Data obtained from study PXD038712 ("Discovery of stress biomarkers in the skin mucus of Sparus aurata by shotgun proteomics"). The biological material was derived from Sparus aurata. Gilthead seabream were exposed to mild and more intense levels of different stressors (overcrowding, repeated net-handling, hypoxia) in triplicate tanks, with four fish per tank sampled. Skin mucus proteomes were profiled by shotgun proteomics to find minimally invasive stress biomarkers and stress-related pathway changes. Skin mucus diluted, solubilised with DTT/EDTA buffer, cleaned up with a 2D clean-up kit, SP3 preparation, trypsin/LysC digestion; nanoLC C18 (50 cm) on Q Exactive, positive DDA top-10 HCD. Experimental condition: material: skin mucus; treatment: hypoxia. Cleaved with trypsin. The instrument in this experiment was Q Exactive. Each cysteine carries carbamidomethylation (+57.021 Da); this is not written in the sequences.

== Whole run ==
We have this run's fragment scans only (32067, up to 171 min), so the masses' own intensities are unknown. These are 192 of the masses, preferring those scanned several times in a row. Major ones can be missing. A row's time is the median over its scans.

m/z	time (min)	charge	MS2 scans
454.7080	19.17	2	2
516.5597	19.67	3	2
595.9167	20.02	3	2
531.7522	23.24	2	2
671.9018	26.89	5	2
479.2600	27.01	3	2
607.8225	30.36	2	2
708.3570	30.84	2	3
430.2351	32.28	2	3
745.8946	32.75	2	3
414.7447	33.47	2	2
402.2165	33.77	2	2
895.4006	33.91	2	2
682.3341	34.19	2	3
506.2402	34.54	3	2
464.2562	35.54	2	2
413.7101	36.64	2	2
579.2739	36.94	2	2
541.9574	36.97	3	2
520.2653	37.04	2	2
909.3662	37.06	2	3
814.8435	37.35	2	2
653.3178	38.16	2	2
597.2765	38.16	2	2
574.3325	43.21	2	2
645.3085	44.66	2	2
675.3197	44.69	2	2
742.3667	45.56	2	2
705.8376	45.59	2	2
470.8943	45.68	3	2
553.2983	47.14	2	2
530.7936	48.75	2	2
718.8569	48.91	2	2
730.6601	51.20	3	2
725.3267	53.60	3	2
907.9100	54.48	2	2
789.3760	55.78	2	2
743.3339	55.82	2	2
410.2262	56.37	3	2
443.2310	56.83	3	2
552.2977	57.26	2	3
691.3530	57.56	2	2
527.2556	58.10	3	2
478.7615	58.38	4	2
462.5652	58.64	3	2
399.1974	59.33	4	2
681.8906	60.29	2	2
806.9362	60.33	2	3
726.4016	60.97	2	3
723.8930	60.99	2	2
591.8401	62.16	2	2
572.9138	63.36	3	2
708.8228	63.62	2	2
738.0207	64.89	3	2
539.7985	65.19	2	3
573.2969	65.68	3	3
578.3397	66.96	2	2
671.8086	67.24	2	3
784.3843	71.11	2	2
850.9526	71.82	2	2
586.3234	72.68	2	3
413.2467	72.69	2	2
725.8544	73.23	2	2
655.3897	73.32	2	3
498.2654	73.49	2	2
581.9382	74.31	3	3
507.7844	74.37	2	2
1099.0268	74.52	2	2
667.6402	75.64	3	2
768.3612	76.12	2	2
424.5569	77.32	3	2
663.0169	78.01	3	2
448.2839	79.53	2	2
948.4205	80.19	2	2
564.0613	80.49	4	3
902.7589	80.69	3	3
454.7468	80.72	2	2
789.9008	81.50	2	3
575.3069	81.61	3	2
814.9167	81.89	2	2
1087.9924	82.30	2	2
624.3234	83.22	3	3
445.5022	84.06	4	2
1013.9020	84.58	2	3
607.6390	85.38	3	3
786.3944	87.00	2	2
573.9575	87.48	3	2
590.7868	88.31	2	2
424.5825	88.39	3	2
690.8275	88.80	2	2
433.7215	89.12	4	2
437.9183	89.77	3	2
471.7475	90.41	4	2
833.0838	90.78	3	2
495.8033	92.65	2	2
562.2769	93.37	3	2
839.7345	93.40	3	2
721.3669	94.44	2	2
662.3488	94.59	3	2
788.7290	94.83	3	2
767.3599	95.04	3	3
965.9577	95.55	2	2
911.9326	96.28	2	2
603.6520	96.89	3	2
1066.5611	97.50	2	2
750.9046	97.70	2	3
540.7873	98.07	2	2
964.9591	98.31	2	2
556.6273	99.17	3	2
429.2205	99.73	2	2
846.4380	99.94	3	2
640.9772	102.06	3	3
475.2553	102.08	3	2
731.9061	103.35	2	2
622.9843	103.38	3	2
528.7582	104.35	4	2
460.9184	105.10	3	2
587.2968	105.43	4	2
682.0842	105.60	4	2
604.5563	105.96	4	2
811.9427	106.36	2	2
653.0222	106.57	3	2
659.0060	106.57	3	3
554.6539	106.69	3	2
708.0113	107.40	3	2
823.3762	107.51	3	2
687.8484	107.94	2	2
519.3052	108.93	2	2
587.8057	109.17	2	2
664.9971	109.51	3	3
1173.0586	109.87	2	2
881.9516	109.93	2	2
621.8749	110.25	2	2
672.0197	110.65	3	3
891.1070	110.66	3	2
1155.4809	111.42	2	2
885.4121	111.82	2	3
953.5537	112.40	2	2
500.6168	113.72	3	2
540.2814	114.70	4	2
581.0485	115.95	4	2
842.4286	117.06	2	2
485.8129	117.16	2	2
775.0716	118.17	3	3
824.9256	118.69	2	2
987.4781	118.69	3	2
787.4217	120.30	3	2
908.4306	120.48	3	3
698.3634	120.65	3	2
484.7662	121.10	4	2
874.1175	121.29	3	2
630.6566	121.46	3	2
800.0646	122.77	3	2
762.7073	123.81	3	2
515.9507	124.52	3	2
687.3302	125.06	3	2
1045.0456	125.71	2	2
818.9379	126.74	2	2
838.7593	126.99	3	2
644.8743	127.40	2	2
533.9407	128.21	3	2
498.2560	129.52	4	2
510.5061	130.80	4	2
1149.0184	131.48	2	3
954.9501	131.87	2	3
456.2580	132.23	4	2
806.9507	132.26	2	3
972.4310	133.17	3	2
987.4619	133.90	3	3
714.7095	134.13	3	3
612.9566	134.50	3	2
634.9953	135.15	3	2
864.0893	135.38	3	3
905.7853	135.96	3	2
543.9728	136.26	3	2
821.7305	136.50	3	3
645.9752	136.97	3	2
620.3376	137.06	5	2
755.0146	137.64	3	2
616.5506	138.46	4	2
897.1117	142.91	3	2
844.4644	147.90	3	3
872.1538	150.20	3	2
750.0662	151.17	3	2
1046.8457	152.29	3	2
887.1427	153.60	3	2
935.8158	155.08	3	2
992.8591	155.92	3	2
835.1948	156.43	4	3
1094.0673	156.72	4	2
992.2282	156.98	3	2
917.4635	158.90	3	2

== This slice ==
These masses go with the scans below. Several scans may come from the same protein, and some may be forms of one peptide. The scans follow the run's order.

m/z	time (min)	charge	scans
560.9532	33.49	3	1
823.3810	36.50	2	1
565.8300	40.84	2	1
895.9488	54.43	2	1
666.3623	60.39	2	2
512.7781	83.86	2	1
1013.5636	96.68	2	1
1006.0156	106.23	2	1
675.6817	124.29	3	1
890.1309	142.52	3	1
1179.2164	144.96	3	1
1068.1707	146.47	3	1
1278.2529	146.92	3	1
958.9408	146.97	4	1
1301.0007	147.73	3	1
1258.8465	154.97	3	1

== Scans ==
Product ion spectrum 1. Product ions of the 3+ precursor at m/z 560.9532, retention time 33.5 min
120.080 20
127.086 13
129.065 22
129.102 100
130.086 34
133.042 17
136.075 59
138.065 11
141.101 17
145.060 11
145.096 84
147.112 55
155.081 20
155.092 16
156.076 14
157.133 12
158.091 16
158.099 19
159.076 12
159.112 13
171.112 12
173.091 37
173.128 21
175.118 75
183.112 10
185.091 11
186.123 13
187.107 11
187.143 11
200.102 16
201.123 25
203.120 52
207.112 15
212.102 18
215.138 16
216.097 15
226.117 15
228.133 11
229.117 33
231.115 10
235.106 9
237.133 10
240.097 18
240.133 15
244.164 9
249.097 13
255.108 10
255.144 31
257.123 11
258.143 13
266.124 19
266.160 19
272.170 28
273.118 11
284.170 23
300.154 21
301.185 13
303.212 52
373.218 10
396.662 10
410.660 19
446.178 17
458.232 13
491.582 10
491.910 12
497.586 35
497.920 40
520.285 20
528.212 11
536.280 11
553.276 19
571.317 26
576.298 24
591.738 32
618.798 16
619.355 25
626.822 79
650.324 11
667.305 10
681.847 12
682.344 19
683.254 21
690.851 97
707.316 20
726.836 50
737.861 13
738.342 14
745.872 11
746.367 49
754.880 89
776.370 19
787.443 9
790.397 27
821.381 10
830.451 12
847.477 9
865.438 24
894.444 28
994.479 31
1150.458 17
First choice: TAQQTTRPFNTYPR
Confidence: 99%
Source protein: non-specific serine/threonine protein kinase (pak4, A0A671WM65)
Labelled peaks:
* 690.851 = y11 2+
* 754.880 = y12 2+
* 145.096 = a2
* 626.822 = y10 2+
* 175.118 = y1
* 136.075 = Y immonium
* 746.367 = y12-NH3 2+
* 173.091 = b2
* 255.144 = y2-NH3
* 894.444 = y7
* 272.170 = y2
* 790.397 = y13 2+
* 576.298 = y9 2+
* 155.081 = b2-H2O
* 120.080 = F immonium
* 682.344 = y11-NH3 2+
* 158.091 = y1-NH3
* 681.847 = y11-H2O 2+
* 745.872 = y12-H2O 2+
* 536.280 = y4
* 650.324 = y5

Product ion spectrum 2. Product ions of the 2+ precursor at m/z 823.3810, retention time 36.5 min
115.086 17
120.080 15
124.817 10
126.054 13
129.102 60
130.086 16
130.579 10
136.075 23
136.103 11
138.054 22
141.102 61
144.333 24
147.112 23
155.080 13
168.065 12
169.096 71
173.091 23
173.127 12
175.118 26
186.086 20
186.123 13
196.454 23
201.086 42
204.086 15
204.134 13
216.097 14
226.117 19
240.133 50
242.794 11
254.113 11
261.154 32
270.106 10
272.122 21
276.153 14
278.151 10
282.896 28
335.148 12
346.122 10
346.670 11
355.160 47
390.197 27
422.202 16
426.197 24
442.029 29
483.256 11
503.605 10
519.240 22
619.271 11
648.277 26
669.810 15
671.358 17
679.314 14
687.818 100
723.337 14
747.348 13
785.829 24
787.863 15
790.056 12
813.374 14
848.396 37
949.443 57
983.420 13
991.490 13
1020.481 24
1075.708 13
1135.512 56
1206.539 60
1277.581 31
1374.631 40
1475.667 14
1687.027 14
First choice: EAAPAADATTVEEEGGK
Confidence: 99%
Source protein: TBC1 domain family, member 10b (TBC1D10B, A0A671YGD1)
Labelled peaks:
* 687.818 = y14 2+
* 169.096 = internal AP
* 141.102 = internal AP-CO
* 129.102 = y1-H2O
* 1206.539 = y12
* 949.443 = y9
* 1135.512 = y11
* 240.133 = internal AAP
* 355.160 = internal PAAD
* 201.086 = b2
* 1374.631 = y14
* 848.396 = y8
* 261.154 = y3
* 1277.581 = y13
* 390.197 = y4
* 648.277 = y6
* 1020.481 = y10
* 426.197 = internal PAADA
* 173.091 = a2
* 147.112 = y1
* 519.240 = y5
* 272.122 = b3
* 130.086 = y1-NH3
* 422.202 = b5-H2O
* 723.337 = y15 2+
* 747.348 = y7
* 186.123 = y2-H2O
* 204.134 = y2
* 254.113 = b3-H2O

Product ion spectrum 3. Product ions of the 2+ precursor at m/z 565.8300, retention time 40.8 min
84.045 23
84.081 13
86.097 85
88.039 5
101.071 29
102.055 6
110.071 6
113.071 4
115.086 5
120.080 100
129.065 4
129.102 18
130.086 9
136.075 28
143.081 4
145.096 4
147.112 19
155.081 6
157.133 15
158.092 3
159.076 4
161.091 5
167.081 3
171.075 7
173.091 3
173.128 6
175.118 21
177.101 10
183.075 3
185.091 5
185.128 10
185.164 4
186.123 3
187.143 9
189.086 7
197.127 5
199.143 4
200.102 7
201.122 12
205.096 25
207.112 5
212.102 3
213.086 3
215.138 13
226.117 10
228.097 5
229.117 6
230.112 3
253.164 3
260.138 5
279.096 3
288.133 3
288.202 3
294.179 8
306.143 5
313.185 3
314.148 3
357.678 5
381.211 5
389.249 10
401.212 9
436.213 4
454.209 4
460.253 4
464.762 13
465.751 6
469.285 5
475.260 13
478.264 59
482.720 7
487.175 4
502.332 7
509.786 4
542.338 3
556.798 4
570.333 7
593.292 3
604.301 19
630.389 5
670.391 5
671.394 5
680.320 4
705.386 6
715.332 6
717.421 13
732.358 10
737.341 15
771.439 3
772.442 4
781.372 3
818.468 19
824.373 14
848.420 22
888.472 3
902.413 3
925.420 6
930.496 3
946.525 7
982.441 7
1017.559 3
First choice: LAQTSQITIR
Confidence: 99%
Source protein: Diacylglycerol kinase (DGKA, A0A671YK00)
Labelled peaks:
* 86.097 = L/I immonium
* 101.071 = Q immonium
* 84.045 = Q-NH3 immonium
* 175.118 = y1
* 818.468 = y7
* 157.133 = a2
* 717.421 = y6
* 464.762 = y8-H2O 2+
* 185.128 = b2
* 389.249 = y3
* 946.525 = y8
* 502.332 = y4
* 630.389 = y5
* 158.092 = y1-NH3
* 313.185 = b3
* 1017.559 = y9
* 288.202 = y2
Looks chimeric with: FGTSGSDPSFK, 2+, precursor 565.26. Ions: y1 147.112, b2 205.096, y2 294.179, b3 306.143, y3 381.211, y4 478.264, y5 593.292, y6 680.320, y7 737.341, y8 824.373, y9 925.420, y10 982.441

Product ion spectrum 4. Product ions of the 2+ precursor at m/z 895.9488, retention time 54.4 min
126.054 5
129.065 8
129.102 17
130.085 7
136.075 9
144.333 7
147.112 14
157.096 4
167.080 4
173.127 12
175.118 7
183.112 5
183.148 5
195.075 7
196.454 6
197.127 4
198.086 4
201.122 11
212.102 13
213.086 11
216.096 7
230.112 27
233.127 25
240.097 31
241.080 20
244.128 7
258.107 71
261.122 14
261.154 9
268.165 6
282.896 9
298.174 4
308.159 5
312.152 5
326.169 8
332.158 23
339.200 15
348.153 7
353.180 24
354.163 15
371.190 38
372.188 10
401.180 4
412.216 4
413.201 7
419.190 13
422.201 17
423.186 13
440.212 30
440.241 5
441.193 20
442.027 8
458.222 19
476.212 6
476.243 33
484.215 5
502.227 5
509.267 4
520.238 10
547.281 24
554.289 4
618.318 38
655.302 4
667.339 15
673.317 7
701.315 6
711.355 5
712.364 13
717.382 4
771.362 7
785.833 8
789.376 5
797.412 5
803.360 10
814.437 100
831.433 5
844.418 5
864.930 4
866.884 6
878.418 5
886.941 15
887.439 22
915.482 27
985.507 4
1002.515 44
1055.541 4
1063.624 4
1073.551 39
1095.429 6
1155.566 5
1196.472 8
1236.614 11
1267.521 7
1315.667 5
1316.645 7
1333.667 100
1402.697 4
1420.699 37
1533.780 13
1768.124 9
First choice: QELSPYASTPVAASQNK
Confidence: 99%
Source protein: Zgc:162396 (zgc:162396, A0A671VYS5)
Labelled peaks:
* 814.437 = y8
* 1333.667 = y13
* 258.107 = b2
* 1002.515 = y10
* 1073.551 = y11
* 371.190 = b3
* 618.318 = y6
* 1420.699 = y14
* 476.243 = y4
* 240.097 = b2-H2O
* 440.212 = b4-H2O
* 230.112 = a2
* 915.482 = y9
* 233.127 = internal PY-CO
* 353.180 = b3-H2O
* 547.281 = y5
* 332.158 = internal PYA
* 887.439 = prec-NH3 2+
* 441.193 = b4-NH3
* 241.080 = b2-NH3
* 458.222 = b4
* 129.102 = y1-H2O
* 354.163 = b3-NH3
* 886.941 = prec-H2O 2+
* 339.200 = internal PVAA
* 667.339 = y13 2+
* 147.112 = y1
* 261.122 = internal PY
* 419.190 = internal SPYA
* 1533.780 = y15
* 423.186 = internal YAST
* 173.127 = internal LS-CO
* 201.122 = internal LS
* 1236.614 = y12
* 372.188 = y3-NH3
* 520.238 = internal PYAST
* 261.154 = y2
* 136.075 = Y immonium
* 1316.645 = y13-NH3
* 771.362 = b7-H2O
* 244.128 = y2-NH3
* 216.096 = internal SQ
* 348.153 = internal SPY
* 130.085 = y1-NH3
* 701.315 = b6-NH3
* 268.165 = internal PVA
* 183.112 = internal LS-H2O
* 797.412 = y8-NH3
* 789.376 = b7
* 1155.566 = b11-H2O
* 198.086 = internal SQ-H2O
* 298.174 = internal LSP
* 554.289 = internal PVAASQ
* 717.382 = y7
* 1055.541 = y11-H2O
* 197.127 = internal PV

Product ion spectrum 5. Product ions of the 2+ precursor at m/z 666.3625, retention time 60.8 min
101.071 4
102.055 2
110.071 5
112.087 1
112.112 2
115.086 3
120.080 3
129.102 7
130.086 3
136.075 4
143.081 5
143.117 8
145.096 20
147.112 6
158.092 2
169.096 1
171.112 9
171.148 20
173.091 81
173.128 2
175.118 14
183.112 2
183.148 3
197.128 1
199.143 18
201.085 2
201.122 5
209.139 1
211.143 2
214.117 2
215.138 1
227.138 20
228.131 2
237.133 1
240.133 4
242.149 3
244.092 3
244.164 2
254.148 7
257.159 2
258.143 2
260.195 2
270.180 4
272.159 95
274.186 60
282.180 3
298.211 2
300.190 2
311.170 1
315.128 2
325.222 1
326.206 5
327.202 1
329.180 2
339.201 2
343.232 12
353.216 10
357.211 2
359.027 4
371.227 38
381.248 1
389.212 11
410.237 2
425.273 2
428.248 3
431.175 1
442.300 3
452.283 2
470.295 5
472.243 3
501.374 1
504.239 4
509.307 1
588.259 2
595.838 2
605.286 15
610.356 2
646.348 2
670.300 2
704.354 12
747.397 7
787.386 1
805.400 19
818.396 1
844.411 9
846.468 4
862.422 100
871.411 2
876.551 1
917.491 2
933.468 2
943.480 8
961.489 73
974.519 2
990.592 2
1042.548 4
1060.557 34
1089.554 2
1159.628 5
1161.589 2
First choice: TAVVVGTVTDDVR
Confidence: 99%
Source protein: Ribosomal protein L18 (RPL18, A0A671XAA5)
Labelled peaks:
* 862.422 = y8
* 272.159 = b3
* 173.091 = b2
* 961.489 = y9
* 274.186 = y2
* 371.227 = b4
* 1060.557 = y10
* 145.096 = a2
* 171.148 = internal VV-CO
* 805.400 = y7
* 199.143 = internal VV
* 605.286 = y5
* 175.118 = y1
* 704.354 = y6
* 343.232 = a4
* 389.212 = y3
* 353.216 = b4-H2O
* 844.411 = y8-H2O
* 171.112 = internal AV
* 143.117 = internal AV-CO
* 943.480 = y9-H2O
* 254.148 = b3-H2O
* 470.295 = b5
* 201.122 = internal TV
* 1159.628 = y11
* 1042.548 = y10-H2O
* 270.180 = internal AVV
* 504.239 = y4
* 240.133 = internal VGT-H2O
* 442.300 = a5
* 472.243 = y9-H2O 2+
* 452.283 = b5-H2O
* 258.143 = internal VGT
* 257.159 = y2-NH3
* 298.211 = internal VVV
* 183.112 = internal TV-H2O
* 173.128 = internal TV-CO
* 588.259 = y5-NH3
* 357.211 = internal VVGT
* 610.356 = b7-H2O
* 158.092 = y1-NH3
* 244.164 = a3
* 431.175 = internal VTDD
* 112.087 = R-NH3 immonium
* 787.386 = y7-H2O
* 509.307 = b6-H2O

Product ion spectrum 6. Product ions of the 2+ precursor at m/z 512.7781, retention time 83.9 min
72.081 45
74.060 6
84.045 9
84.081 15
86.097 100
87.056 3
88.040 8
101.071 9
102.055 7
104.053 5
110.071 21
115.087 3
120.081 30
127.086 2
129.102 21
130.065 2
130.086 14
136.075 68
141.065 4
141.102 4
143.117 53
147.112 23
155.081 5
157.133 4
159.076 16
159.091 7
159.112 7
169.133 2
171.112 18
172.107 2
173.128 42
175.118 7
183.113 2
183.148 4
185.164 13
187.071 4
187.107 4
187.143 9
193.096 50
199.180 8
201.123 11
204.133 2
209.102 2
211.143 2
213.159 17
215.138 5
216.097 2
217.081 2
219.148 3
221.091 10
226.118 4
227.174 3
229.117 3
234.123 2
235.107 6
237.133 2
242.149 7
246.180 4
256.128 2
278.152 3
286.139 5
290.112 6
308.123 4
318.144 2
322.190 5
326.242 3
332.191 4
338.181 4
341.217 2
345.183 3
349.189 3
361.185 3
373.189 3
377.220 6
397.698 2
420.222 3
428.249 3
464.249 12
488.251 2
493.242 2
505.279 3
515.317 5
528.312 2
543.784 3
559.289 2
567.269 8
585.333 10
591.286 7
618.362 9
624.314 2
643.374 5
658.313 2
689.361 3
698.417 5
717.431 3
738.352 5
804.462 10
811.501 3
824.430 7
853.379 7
First choice: GYSVLQMVK
Confidence: 99%
Source protein: UDP-glucose 4-epimerase (GALE, A0A671YU19)
Labelled peaks:
* 86.097 = L/I immonium
* 136.075 = Y immonium
* 193.096 = a2
* 72.081 = V immonium
* 147.112 = y1
* 129.102 = y1-H2O
* 84.081 = K-NH3 immonium
* 130.086 = y1-NH3
* 221.091 = b2
* 804.462 = y7
* 618.362 = y5
* 84.045 = Q-NH3 immonium
* 101.071 = Q immonium
* 377.220 = y3
* 290.112 = b3-H2O
* 104.053 = M immonium
* 308.123 = b3
* 246.180 = y2
* 428.249 = internal SVLQ
* 505.279 = y4
* 373.189 = internal LQM
* 717.431 = y6
* 341.217 = internal VLQ
* 488.251 = y4-NH3

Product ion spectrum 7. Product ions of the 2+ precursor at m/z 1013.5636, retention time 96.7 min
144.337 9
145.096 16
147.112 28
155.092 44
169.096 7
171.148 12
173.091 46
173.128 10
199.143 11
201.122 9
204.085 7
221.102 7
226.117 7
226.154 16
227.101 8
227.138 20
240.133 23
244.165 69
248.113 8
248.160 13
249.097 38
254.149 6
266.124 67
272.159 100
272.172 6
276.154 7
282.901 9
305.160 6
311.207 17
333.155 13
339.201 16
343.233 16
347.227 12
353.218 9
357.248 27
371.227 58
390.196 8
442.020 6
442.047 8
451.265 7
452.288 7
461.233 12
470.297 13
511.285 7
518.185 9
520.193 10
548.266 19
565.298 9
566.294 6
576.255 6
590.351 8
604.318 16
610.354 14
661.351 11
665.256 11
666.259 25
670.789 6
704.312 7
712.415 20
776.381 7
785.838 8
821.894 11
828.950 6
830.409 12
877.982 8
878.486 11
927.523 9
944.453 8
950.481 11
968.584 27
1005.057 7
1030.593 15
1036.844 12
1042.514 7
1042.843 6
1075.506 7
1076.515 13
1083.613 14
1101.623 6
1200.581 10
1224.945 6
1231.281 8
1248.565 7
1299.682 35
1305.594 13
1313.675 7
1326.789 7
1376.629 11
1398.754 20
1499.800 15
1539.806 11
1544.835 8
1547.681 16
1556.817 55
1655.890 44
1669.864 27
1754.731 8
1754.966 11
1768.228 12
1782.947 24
Compared with scan 5, this peptide measures about 694.40 Da heavier. The peaks in common include scan 5's b2, b3, b4 and b5. Moved by the same mass: that scan's y2 to 968.584 (y8 here), y3 to 1083.613 (y9 here), y5 to 1299.682 (y11 here), y6 to 1398.754 (y12 here), y7 to 1499.800 (y13 here).
First choice: TAVVVGTVTDDVRIQDLPK
Confidence: 99%
Source protein: Ribosomal protein L18 (RPL18, A0A671XAA5)
Labelled peaks:
* 272.159 = b3
* 244.165 = y2
* 371.227 = b4
* 1556.817 = y14
* 173.091 = b2
* 1655.890 = y15
* 1299.682 = y11
* 147.112 = y1
* 1669.864 = b16
* 968.584 = y8
* 357.248 = y3
* 1782.947 = b17
* 227.138 = y2-NH3
* 1398.754 = y12
* 343.233 = a4
* 226.154 = y2-H2O
* 145.096 = a2
* 1499.800 = y13
* 610.354 = b7-H2O
* 1083.613 = y9
* 470.297 = b5
* 171.148 = internal VV-CO
* 878.486 = y16 2+ M+1
* 1539.806 = y14-NH3
* 199.143 = internal VV
* 1754.966 = y16
* 173.128 = internal TV-CO
* 201.122 = internal TV
* 927.523 = y17 2+
* 353.218 = b4-H2O
* 877.982 = y16 2+
* 452.288 = b5-H2O
* 254.149 = b3-H2O

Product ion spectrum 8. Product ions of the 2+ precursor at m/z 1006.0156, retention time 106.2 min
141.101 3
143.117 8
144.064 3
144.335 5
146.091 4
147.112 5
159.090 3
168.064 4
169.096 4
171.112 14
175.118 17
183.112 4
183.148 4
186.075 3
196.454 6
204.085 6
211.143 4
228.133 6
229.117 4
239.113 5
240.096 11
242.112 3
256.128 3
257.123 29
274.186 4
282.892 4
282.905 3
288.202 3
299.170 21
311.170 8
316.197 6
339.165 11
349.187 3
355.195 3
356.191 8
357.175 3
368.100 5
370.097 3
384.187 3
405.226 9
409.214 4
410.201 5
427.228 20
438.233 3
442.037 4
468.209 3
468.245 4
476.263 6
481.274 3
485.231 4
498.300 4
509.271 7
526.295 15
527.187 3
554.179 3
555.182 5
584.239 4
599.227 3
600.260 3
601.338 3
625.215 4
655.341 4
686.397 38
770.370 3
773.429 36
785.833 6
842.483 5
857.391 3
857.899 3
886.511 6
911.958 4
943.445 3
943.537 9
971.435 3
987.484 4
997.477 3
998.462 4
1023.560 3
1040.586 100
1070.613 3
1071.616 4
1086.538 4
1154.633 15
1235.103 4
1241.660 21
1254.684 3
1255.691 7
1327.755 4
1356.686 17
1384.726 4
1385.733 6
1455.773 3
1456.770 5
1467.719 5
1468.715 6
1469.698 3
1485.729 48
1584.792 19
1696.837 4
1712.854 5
First choice: AVQQVEDSNPGLSPLAMVR
Confidence: 99%
Source protein: Peptidoglycan recognition protein 2 (LOC115582391, A0A671VPE1)
Labelled peaks:
* 1040.586 = y10
* 1485.729 = y14
* 686.397 = y6
* 773.429 = y7
* 257.123 = internal QQ
* 1241.660 = y12
* 299.170 = b3
* 427.228 = b4
* 1584.792 = y15
* 175.118 = y1
* 1356.686 = y13
* 526.295 = b5
* 1154.633 = y11
* 171.112 = b2
* 339.165 = internal QVE-H2O
* 943.537 = y9
* 405.226 = y3
* 356.191 = internal VQQ
* 143.117 = a2
* 509.271 = b5-NH3
* 228.133 = internal VQ
* 476.263 = y4
* 886.511 = y8
* 1468.715 = y14-H2O M+1
* 1467.719 = y14-H2O
* 410.201 = b4-NH3
* 1712.854 = y16
* 485.231 = internal QQVE
* 498.300 = a5
* 655.341 = b6
* 911.958 = y17-H2O 2+
* 274.186 = y2
* 211.143 = internal PL
* 183.148 = internal PL-CO
* 409.214 = b4-H2O
* 229.117 = internal VE
* 971.435 = b9
* 1023.560 = y10-NH3
* 357.175 = internal QVE
* 770.370 = b7
* 355.195 = internal PGLS
* 943.445 = a9
* 857.391 = b8

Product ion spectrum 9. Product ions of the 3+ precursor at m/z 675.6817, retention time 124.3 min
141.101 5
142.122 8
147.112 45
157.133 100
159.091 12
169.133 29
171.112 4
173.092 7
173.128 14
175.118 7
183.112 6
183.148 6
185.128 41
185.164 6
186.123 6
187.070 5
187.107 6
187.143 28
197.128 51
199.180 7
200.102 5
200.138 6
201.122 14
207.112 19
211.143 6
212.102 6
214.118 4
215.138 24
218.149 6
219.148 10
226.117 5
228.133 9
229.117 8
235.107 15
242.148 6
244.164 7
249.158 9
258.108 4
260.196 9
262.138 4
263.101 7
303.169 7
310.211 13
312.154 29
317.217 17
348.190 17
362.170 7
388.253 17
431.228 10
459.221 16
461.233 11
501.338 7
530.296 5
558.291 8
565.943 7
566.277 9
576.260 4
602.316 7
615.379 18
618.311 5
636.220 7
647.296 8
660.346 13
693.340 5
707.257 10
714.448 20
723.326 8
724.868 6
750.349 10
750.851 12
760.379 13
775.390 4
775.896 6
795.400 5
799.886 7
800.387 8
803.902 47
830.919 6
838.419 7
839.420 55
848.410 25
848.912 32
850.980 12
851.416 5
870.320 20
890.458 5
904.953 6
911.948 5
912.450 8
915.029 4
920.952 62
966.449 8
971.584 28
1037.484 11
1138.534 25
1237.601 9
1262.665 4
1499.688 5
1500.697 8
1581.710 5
First choice: no peptide assigned

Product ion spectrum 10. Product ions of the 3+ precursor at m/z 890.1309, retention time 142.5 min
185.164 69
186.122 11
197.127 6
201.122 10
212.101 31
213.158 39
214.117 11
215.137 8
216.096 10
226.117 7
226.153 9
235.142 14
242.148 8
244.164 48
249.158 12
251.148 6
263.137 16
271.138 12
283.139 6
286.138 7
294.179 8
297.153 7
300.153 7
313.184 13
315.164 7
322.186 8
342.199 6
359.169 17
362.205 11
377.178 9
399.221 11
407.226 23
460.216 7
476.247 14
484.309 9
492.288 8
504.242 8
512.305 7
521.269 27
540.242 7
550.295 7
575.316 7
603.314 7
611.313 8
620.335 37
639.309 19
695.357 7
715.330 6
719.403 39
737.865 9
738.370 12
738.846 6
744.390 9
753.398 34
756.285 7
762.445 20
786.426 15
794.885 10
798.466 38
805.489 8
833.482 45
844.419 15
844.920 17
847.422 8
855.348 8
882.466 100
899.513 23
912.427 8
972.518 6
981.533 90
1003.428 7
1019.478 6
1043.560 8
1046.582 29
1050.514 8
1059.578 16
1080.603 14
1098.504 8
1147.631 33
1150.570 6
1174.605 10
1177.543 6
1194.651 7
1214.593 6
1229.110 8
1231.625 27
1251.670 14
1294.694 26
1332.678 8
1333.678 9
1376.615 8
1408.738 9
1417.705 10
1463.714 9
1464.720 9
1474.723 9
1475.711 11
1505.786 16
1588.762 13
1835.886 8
First choice: LVEGILHAPEN[Deamidated]GWGNVVYVVNYPK
Confidence: 98%
Source protein: TAR DNA-binding protein 43 (TARDBP, A0A671WC67)
Labelled peaks:
* 882.466 = y7
* 981.533 = y8
* 185.164 = a2
* 244.164 = y2
* 833.482 = b8
* 213.158 = b2
* 719.403 = y6
* 620.335 = y5
* 521.269 = y4
* 1231.625 = b12
* 407.226 = y3
* 762.445 = b7
* 844.920 = b16 2+ M+1
* 1059.578 = b10
* 263.137 = internal VY
* 844.419 = b16 2+
* 476.247 = internal NVVY
* 1251.670 = y11
* 235.142 = internal VY-CO
* 1080.603 = y9
* 313.184 = internal NVV
* 1588.762 = b15
* 738.370 = b14 2+ M+1
* 271.138 = internal GNV
* 214.117 = internal NV
* 399.221 = b4
* 362.205 = internal VVY
* 186.122 = internal NV-CO
* 794.885 = b15 2+
* 1417.705 = b13
* 1174.605 = b11
* 226.153 = y2-H2O
* 737.865 = b14 2+
* 1474.723 = b14
* 377.178 = internal VNY
* 484.309 = a5
* 504.242 = y4-NH3
* 805.489 = a8
* 1835.886 = y16
* 322.186 = internal LHA
* 300.153 = internal EGI
* 1194.651 = y10
* 603.314 = y5-NH3
* 512.305 = b5
* 286.138 = internal VEG
* 251.148 = internal LH
* 342.199 = b3
* 1214.593 = b12-NH3

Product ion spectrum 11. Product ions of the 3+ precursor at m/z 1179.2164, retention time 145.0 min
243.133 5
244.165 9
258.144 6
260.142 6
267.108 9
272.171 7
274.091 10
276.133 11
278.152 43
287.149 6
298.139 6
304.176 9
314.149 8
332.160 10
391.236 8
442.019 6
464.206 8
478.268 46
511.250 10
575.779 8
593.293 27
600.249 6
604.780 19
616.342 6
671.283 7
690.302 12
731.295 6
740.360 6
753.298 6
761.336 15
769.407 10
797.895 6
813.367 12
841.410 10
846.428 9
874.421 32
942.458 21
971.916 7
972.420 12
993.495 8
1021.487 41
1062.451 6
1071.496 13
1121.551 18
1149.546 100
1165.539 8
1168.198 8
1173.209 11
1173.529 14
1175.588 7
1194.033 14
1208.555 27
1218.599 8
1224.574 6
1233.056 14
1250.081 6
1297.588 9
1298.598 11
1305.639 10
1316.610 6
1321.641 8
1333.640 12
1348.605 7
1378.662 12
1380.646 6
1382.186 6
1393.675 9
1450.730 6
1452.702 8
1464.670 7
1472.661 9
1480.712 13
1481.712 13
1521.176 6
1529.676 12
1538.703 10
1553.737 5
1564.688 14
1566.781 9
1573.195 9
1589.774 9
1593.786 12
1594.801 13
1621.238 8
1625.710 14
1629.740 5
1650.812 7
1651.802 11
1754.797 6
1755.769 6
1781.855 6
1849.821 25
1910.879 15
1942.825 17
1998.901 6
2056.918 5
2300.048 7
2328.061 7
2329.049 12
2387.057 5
First choice: not identified

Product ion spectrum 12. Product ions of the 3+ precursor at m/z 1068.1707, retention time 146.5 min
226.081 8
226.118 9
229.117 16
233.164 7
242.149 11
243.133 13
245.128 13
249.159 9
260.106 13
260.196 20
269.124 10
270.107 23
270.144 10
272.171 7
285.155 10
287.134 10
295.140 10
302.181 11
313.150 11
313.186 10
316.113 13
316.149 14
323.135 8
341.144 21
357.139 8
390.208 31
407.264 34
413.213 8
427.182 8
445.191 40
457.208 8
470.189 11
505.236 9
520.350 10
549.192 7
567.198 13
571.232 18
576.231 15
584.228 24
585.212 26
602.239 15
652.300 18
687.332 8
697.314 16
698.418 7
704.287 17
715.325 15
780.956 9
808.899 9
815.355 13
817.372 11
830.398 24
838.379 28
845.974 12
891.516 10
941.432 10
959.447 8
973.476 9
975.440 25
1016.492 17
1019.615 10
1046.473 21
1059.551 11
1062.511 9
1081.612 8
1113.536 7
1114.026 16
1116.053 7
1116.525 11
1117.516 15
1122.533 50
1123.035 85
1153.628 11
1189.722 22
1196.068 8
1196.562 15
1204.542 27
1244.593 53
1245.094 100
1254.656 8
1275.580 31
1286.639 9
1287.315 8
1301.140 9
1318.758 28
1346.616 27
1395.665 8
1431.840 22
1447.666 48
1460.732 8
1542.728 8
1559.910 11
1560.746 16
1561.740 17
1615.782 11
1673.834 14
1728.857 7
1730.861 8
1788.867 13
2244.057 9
First choice: QGTAEDLPFPDGSVDLLTAASAAHWFDQSR
Confidence: 99%
Source protein: Zgc:162396 (zgc:162396, A0A671VYS5)
Labelled peaks:
* 1245.094 = y23 2+ M+1
* 1123.035 = y21 2+ M+1
* 1244.593 = y23 2+
* 1122.533 = y21 2+
* 1447.666 = y13
* 390.208 = y3
* 1275.580 = y11
* 838.379 = y6
* 1204.542 = y10
* 1346.616 = y12
* 585.212 = b6-NH3
* 975.440 = y7
* 584.228 = b6-H2O
* 270.107 = b3-NH3
* 341.144 = b4-NH3
* 1046.473 = y8
* 571.232 = internal PDGSVD
* 652.300 = y5
* 1561.740 = y14 M+1
* 1016.492 = y19 2+
* 697.314 = b7-H2O
* 1114.026 = y21-NH3 2+
* 1560.746 = y14
* 229.117 = internal DL
* 1196.562 = y22 2+ M+1
* 715.325 = b7
* 1117.516 = y9
* 602.239 = b6
* 1673.834 = y15
* 245.128 = internal PF
* 316.113 = internal AED
* 1788.867 = y16
* 470.189 = b5-NH3
* 269.124 = b3-H2O
* 287.134 = b3
* 941.432 = b9-H2O
* 505.236 = y4
* 2244.057 = y21
* 1301.140 = y24 2+
* 687.332 = a7
* 959.447 = b9
* 1196.068 = y22 2+
* 357.139 = internal PDGS
* 457.208 = internal PFPD
* 1542.728 = y14-H2O
* 1113.536 = y21-H2O 2+
Looks chimeric with: SDLEMQIEGLKEELIFLK, 2+, precursor 1068.07. Ions: y2 260.196, b3 316.149, y3 407.264, b4 445.191, y4 520.350, b5 576.231, b6 704.287, b7 817.372, y7 891.516, y8 1019.615, b10 1116.525, y10 1189.722, y11 1318.758, y12 1431.840, b14 1615.782, b15 1728.857

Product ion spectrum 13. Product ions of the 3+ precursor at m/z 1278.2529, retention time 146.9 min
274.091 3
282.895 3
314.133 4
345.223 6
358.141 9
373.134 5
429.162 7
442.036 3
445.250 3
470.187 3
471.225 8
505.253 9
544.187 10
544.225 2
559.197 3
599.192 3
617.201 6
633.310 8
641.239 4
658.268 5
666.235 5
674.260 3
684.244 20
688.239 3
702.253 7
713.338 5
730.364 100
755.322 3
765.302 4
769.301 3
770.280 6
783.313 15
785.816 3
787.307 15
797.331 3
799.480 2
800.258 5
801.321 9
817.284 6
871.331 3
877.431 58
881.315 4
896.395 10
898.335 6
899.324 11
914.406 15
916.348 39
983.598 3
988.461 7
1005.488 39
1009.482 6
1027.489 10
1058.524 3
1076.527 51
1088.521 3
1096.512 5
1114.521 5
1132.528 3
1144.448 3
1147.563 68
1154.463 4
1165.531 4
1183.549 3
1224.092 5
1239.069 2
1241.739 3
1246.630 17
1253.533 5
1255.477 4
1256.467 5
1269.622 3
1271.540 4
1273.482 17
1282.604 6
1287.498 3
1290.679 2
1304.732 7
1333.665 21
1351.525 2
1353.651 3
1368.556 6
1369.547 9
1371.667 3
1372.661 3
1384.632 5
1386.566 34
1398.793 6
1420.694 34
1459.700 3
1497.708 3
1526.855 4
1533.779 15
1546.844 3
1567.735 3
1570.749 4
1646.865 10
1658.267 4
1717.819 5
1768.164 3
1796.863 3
First choice: VAEDENEEPMEIPSEDDGTVLLSSVAAQFPGACGLR
Confidence: 99%
Source protein: a variant or close relative of TAR DNA-binding protein 43 (TARDBP, A0A671WC67)
Labelled peaks:
* 730.364 = y7
* 1147.563 = y11
* 877.431 = y8
* 1076.527 = y10
* 916.348 = b8
* 1005.488 = y9
* 1386.566 = b12
* 1420.694 = y14
* 1333.665 = y13
* 1273.482 = b11
* 1246.630 = y12
* 1533.779 = y15
* 787.307 = b7
* 899.324 = b8-NH3
* 544.187 = internal PSEDD
* 1646.865 = y16
* 358.141 = internal EPM
* 1369.547 = b12-NH3
* 505.253 = y4
* 471.225 = internal PMEI
* 633.310 = y6
* 429.162 = internal PSED
* 988.461 = y9-NH3
* 345.223 = y3
* 1368.556 = b12-H2O
* 770.280 = b7-NH3
* 898.335 = b8-H2O
* 373.134 = internal ENE
* 713.338 = y7-NH3
* 1224.092 = y24 2+
* 658.268 = b6
* 1256.467 = b11-NH3
* 641.239 = b6-NH3
* 314.133 = internal PSE
* 1255.477 = b11-H2O
* 1144.448 = b10
* 1058.524 = y21-H2O 2+
* 470.187 = internal NEEP
* 769.301 = b7-H2O
* 544.225 = b5

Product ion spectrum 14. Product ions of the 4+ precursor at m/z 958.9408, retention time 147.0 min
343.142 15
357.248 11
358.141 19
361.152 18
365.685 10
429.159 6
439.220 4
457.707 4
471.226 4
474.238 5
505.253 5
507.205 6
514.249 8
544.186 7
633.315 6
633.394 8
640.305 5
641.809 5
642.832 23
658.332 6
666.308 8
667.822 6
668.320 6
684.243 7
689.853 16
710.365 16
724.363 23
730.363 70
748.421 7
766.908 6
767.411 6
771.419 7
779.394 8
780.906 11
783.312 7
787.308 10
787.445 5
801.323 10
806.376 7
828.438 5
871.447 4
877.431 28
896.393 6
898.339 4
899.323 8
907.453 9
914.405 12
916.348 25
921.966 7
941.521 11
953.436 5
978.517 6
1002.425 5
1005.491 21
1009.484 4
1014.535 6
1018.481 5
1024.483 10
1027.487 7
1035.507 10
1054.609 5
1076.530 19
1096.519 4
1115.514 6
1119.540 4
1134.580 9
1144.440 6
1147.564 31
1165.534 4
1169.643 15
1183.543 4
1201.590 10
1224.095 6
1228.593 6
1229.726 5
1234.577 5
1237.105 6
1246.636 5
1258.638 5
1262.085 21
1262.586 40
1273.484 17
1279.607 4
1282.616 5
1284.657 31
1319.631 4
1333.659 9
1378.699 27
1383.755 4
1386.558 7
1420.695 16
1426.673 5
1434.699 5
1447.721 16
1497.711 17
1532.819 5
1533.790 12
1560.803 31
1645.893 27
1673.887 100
Same neutral mass as scan 13, at another charge and at about the same time. Recurring here: scan 13's y9, y10, y11, y12, y13, y14, y15 and y24 2+.
First choice: VAEDENEEPMEIPSEDDGTVLLSSVAAQFPGACGLR
Confidence: 90%
Source protein: a variant or close relative of TAR DNA-binding protein 43 (TARDBP, A0A671WC67)
Labelled peaks:
* 730.363 = y7
* 1147.564 = y11
* 877.431 = y8
* 916.348 = b8
* 1005.491 = y9
* 1076.530 = y10
* 358.141 = internal EPM
* 1273.484 = b11
* 1420.695 = y14
* 1533.790 = y15
* 365.685 = y7 2+
* 787.308 = b7
* 1333.659 = y13
* 899.323 = b8-NH3
* 544.186 = internal PSEDD
* 1386.558 = b12
* 1224.095 = y24 2+
* 1144.440 = b10
* 429.159 = internal PSED
* 633.315 = y6
* 658.332 = y13-H2O 2+
* 1246.636 = y12
* 505.253 = y4
* 471.226 = internal PMEI
* 898.339 = b8-H2O
* 439.220 = y8 2+
Looks chimeric with: CSILPLSHNQEFAPFVQQLSEAMTK, 3+, precursor 959.14. Ions: b3 361.152, b4 474.238, y6 666.308, y7 779.394, y8 907.453, y9 1035.507, y10 1134.580, b11 1279.607, y12 1378.699, b12 1426.673, b13 1497.711

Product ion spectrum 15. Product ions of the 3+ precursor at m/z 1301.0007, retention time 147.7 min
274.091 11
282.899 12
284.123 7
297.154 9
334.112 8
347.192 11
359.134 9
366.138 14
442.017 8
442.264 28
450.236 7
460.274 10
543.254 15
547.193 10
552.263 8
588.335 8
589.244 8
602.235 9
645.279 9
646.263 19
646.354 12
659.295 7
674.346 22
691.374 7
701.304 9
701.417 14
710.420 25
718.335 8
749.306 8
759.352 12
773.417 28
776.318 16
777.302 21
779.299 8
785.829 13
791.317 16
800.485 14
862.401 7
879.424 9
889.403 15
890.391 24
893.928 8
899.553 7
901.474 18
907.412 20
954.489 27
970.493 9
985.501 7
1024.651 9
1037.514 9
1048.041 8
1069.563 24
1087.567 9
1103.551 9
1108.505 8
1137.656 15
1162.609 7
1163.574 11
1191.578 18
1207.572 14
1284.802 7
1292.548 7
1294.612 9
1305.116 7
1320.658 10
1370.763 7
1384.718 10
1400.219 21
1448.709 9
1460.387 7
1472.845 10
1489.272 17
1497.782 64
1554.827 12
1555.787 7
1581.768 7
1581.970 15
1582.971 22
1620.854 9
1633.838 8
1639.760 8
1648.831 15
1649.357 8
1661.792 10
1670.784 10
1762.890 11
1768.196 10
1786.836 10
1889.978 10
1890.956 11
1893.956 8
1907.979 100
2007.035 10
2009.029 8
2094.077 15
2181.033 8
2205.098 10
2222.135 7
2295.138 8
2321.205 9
First choice: VMGNGFGMIPVGGSYLVQSVPAELNMDHTVVLQLAEK
Confidence: 90%
Source protein: Vacuolar-sorting protein SNF8 (SNF8, A0A671WU69)
Labelled peaks:
* 1907.979 = y17
* 442.264 = y4-H2O
* 954.489 = y17 2+
* 890.391 = b9-NH3
* 777.302 = b8-NH3
* 907.412 = b9
* 646.263 = b7-NH3
* 1489.272 = y28-NH3 2+
* 776.318 = b8-H2O
* 1137.656 = y10
* 889.403 = b9-H2O
* 2094.077 = y19
* 701.417 = y6
* 800.485 = y7
* 347.192 = y3
* 1890.956 = y17-NH3
* 1889.978 = y17-H2O
* 2205.098 = y20-NH3
* 2007.035 = y18
* 460.274 = y4
* 2321.205 = y21
* 879.424 = a9
* 645.279 = b7-H2O
* 589.244 = b6-NH3
* 588.335 = y5
* 2222.135 = y20
* 899.553 = y8

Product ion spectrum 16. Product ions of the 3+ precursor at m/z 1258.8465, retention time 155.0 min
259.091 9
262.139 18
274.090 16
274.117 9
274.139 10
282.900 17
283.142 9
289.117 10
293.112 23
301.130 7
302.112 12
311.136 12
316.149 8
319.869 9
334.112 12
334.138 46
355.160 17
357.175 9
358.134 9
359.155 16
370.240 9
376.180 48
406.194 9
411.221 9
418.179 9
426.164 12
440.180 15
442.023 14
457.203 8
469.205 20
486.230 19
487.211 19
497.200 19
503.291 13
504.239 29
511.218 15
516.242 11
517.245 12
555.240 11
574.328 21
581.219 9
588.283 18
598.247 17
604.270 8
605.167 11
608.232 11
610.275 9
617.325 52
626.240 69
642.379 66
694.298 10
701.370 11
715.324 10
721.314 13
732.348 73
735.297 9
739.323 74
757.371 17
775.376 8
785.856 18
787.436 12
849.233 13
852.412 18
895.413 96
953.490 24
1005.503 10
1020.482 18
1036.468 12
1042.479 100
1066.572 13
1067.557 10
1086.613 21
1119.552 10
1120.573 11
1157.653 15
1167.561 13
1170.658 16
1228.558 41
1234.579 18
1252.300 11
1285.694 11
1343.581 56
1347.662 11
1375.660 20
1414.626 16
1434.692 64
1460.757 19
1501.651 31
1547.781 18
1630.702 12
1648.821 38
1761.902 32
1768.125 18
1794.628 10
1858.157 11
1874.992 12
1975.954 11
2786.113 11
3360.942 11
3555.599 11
First choice: DAFYEIIDSLSGDDDDEDEESADWFYDLQNDK
Confidence: 99%
Source protein: trypsin (LOC115596837, A0A671WY39)
Labelled peaks:
* 1042.479 = y8
* 895.413 = y7
* 739.323 = b6
* 732.348 = y6
* 626.240 = b5
* 1343.581 = y10
* 617.325 = y5
* 376.180 = y3
* 334.138 = b3
* 1228.558 = y9
* 1501.651 = y12
* 504.239 = y4
* 293.112 = internal YE
* 469.205 = a4
* 487.211 = y4-NH3
* 497.200 = b4
* 486.230 = y4-H2O
* 262.139 = y2
* 852.412 = b7
* 598.247 = a5
* 359.155 = y3-NH3
* 1414.626 = y11
* 440.180 = internal FYE
* 511.218 = internal AFYE
* 1167.561 = b10
* 721.314 = b6-H2O
* 1036.468 = b9-H2O
* 426.164 = internal FYD
* 302.112 = internal DW
* 1630.702 = y13
* 311.136 = internal FY
* 608.232 = b5-H2O
* 715.324 = y6-NH3
* 357.175 = internal DLQ
* 274.117 = internal DW-CO
* 406.194 = internal YEI
* 259.091 = internal EE
* 283.142 = internal FY-CO
* 358.134 = internal QND
* 316.149 = internal IDS

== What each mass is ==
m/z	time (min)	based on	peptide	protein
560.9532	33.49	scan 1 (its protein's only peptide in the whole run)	TAQQTTRPFNTYPR	pak4 (rests on one peptide)
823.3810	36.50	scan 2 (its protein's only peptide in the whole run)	EAAPAADATTVEEEGGK	TBC1D10B (rests on one peptide)
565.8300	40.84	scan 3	LAQTSQITIR	DGKA
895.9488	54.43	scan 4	QELSPYASTPVAASQNK	Zgc:162396 (A0A671VYS5)
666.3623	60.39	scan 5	TAVVVGTVTDDVR	RPL18
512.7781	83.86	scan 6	GYSVLQMVK	GALE
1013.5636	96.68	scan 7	TAVVVGTVTDDVRIQDLPK	RPL18
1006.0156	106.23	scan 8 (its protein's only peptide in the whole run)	AVQQVEDSNPGLSPLAMVR	Peptidoglycan recognition protein 2 (A0A671VPE1) (rests on one peptide)
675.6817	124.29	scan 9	unassigned	-
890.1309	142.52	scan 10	LVEGILHAPEN[Deamidated]GWGNVVYVVNYPK	TARDBP
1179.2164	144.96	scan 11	unassigned	-
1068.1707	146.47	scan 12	QGTAEDLPFPDGSVDLLTAASAAHWFDQSR	Zgc:162396 (A0A671VYS5)
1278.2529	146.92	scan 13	VAEDENEEPMEIPSEDDGTVLLSSVAAQFPGACGLR	a variant or close relative of TARDBP
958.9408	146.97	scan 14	VAEDENEEPMEIPSEDDGTVLLSSVAAQFPGACGLR	a variant or close relative of TARDBP
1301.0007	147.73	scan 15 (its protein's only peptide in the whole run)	VMGNGFGMIPVGGSYLVQSVPAELNMDHTVVLQLAEK	SNF8 (rests on one peptide)
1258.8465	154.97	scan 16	DAFYEIIDSLSGDDDDEDEESADWFYDLQNDK	trypsin (A0A671WY39)

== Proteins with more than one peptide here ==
- Scans 4 and 12: 2 peptides of Zgc:162396 (zgc:162396, A0A671VYS5). These scans cover residues 92-121 and 166-182 of its 272 residues.
- Scans 5 and 7: 2 peptides of Ribosomal protein L18 (RPL18, A0A671XAA5). These scans cover residues 118-136 of its 227 residues.
- Scans 10, 13 and 14: 2 peptides of TAR DNA-binding protein 43 (TARDBP, A0A671WC67) or of its close relatives.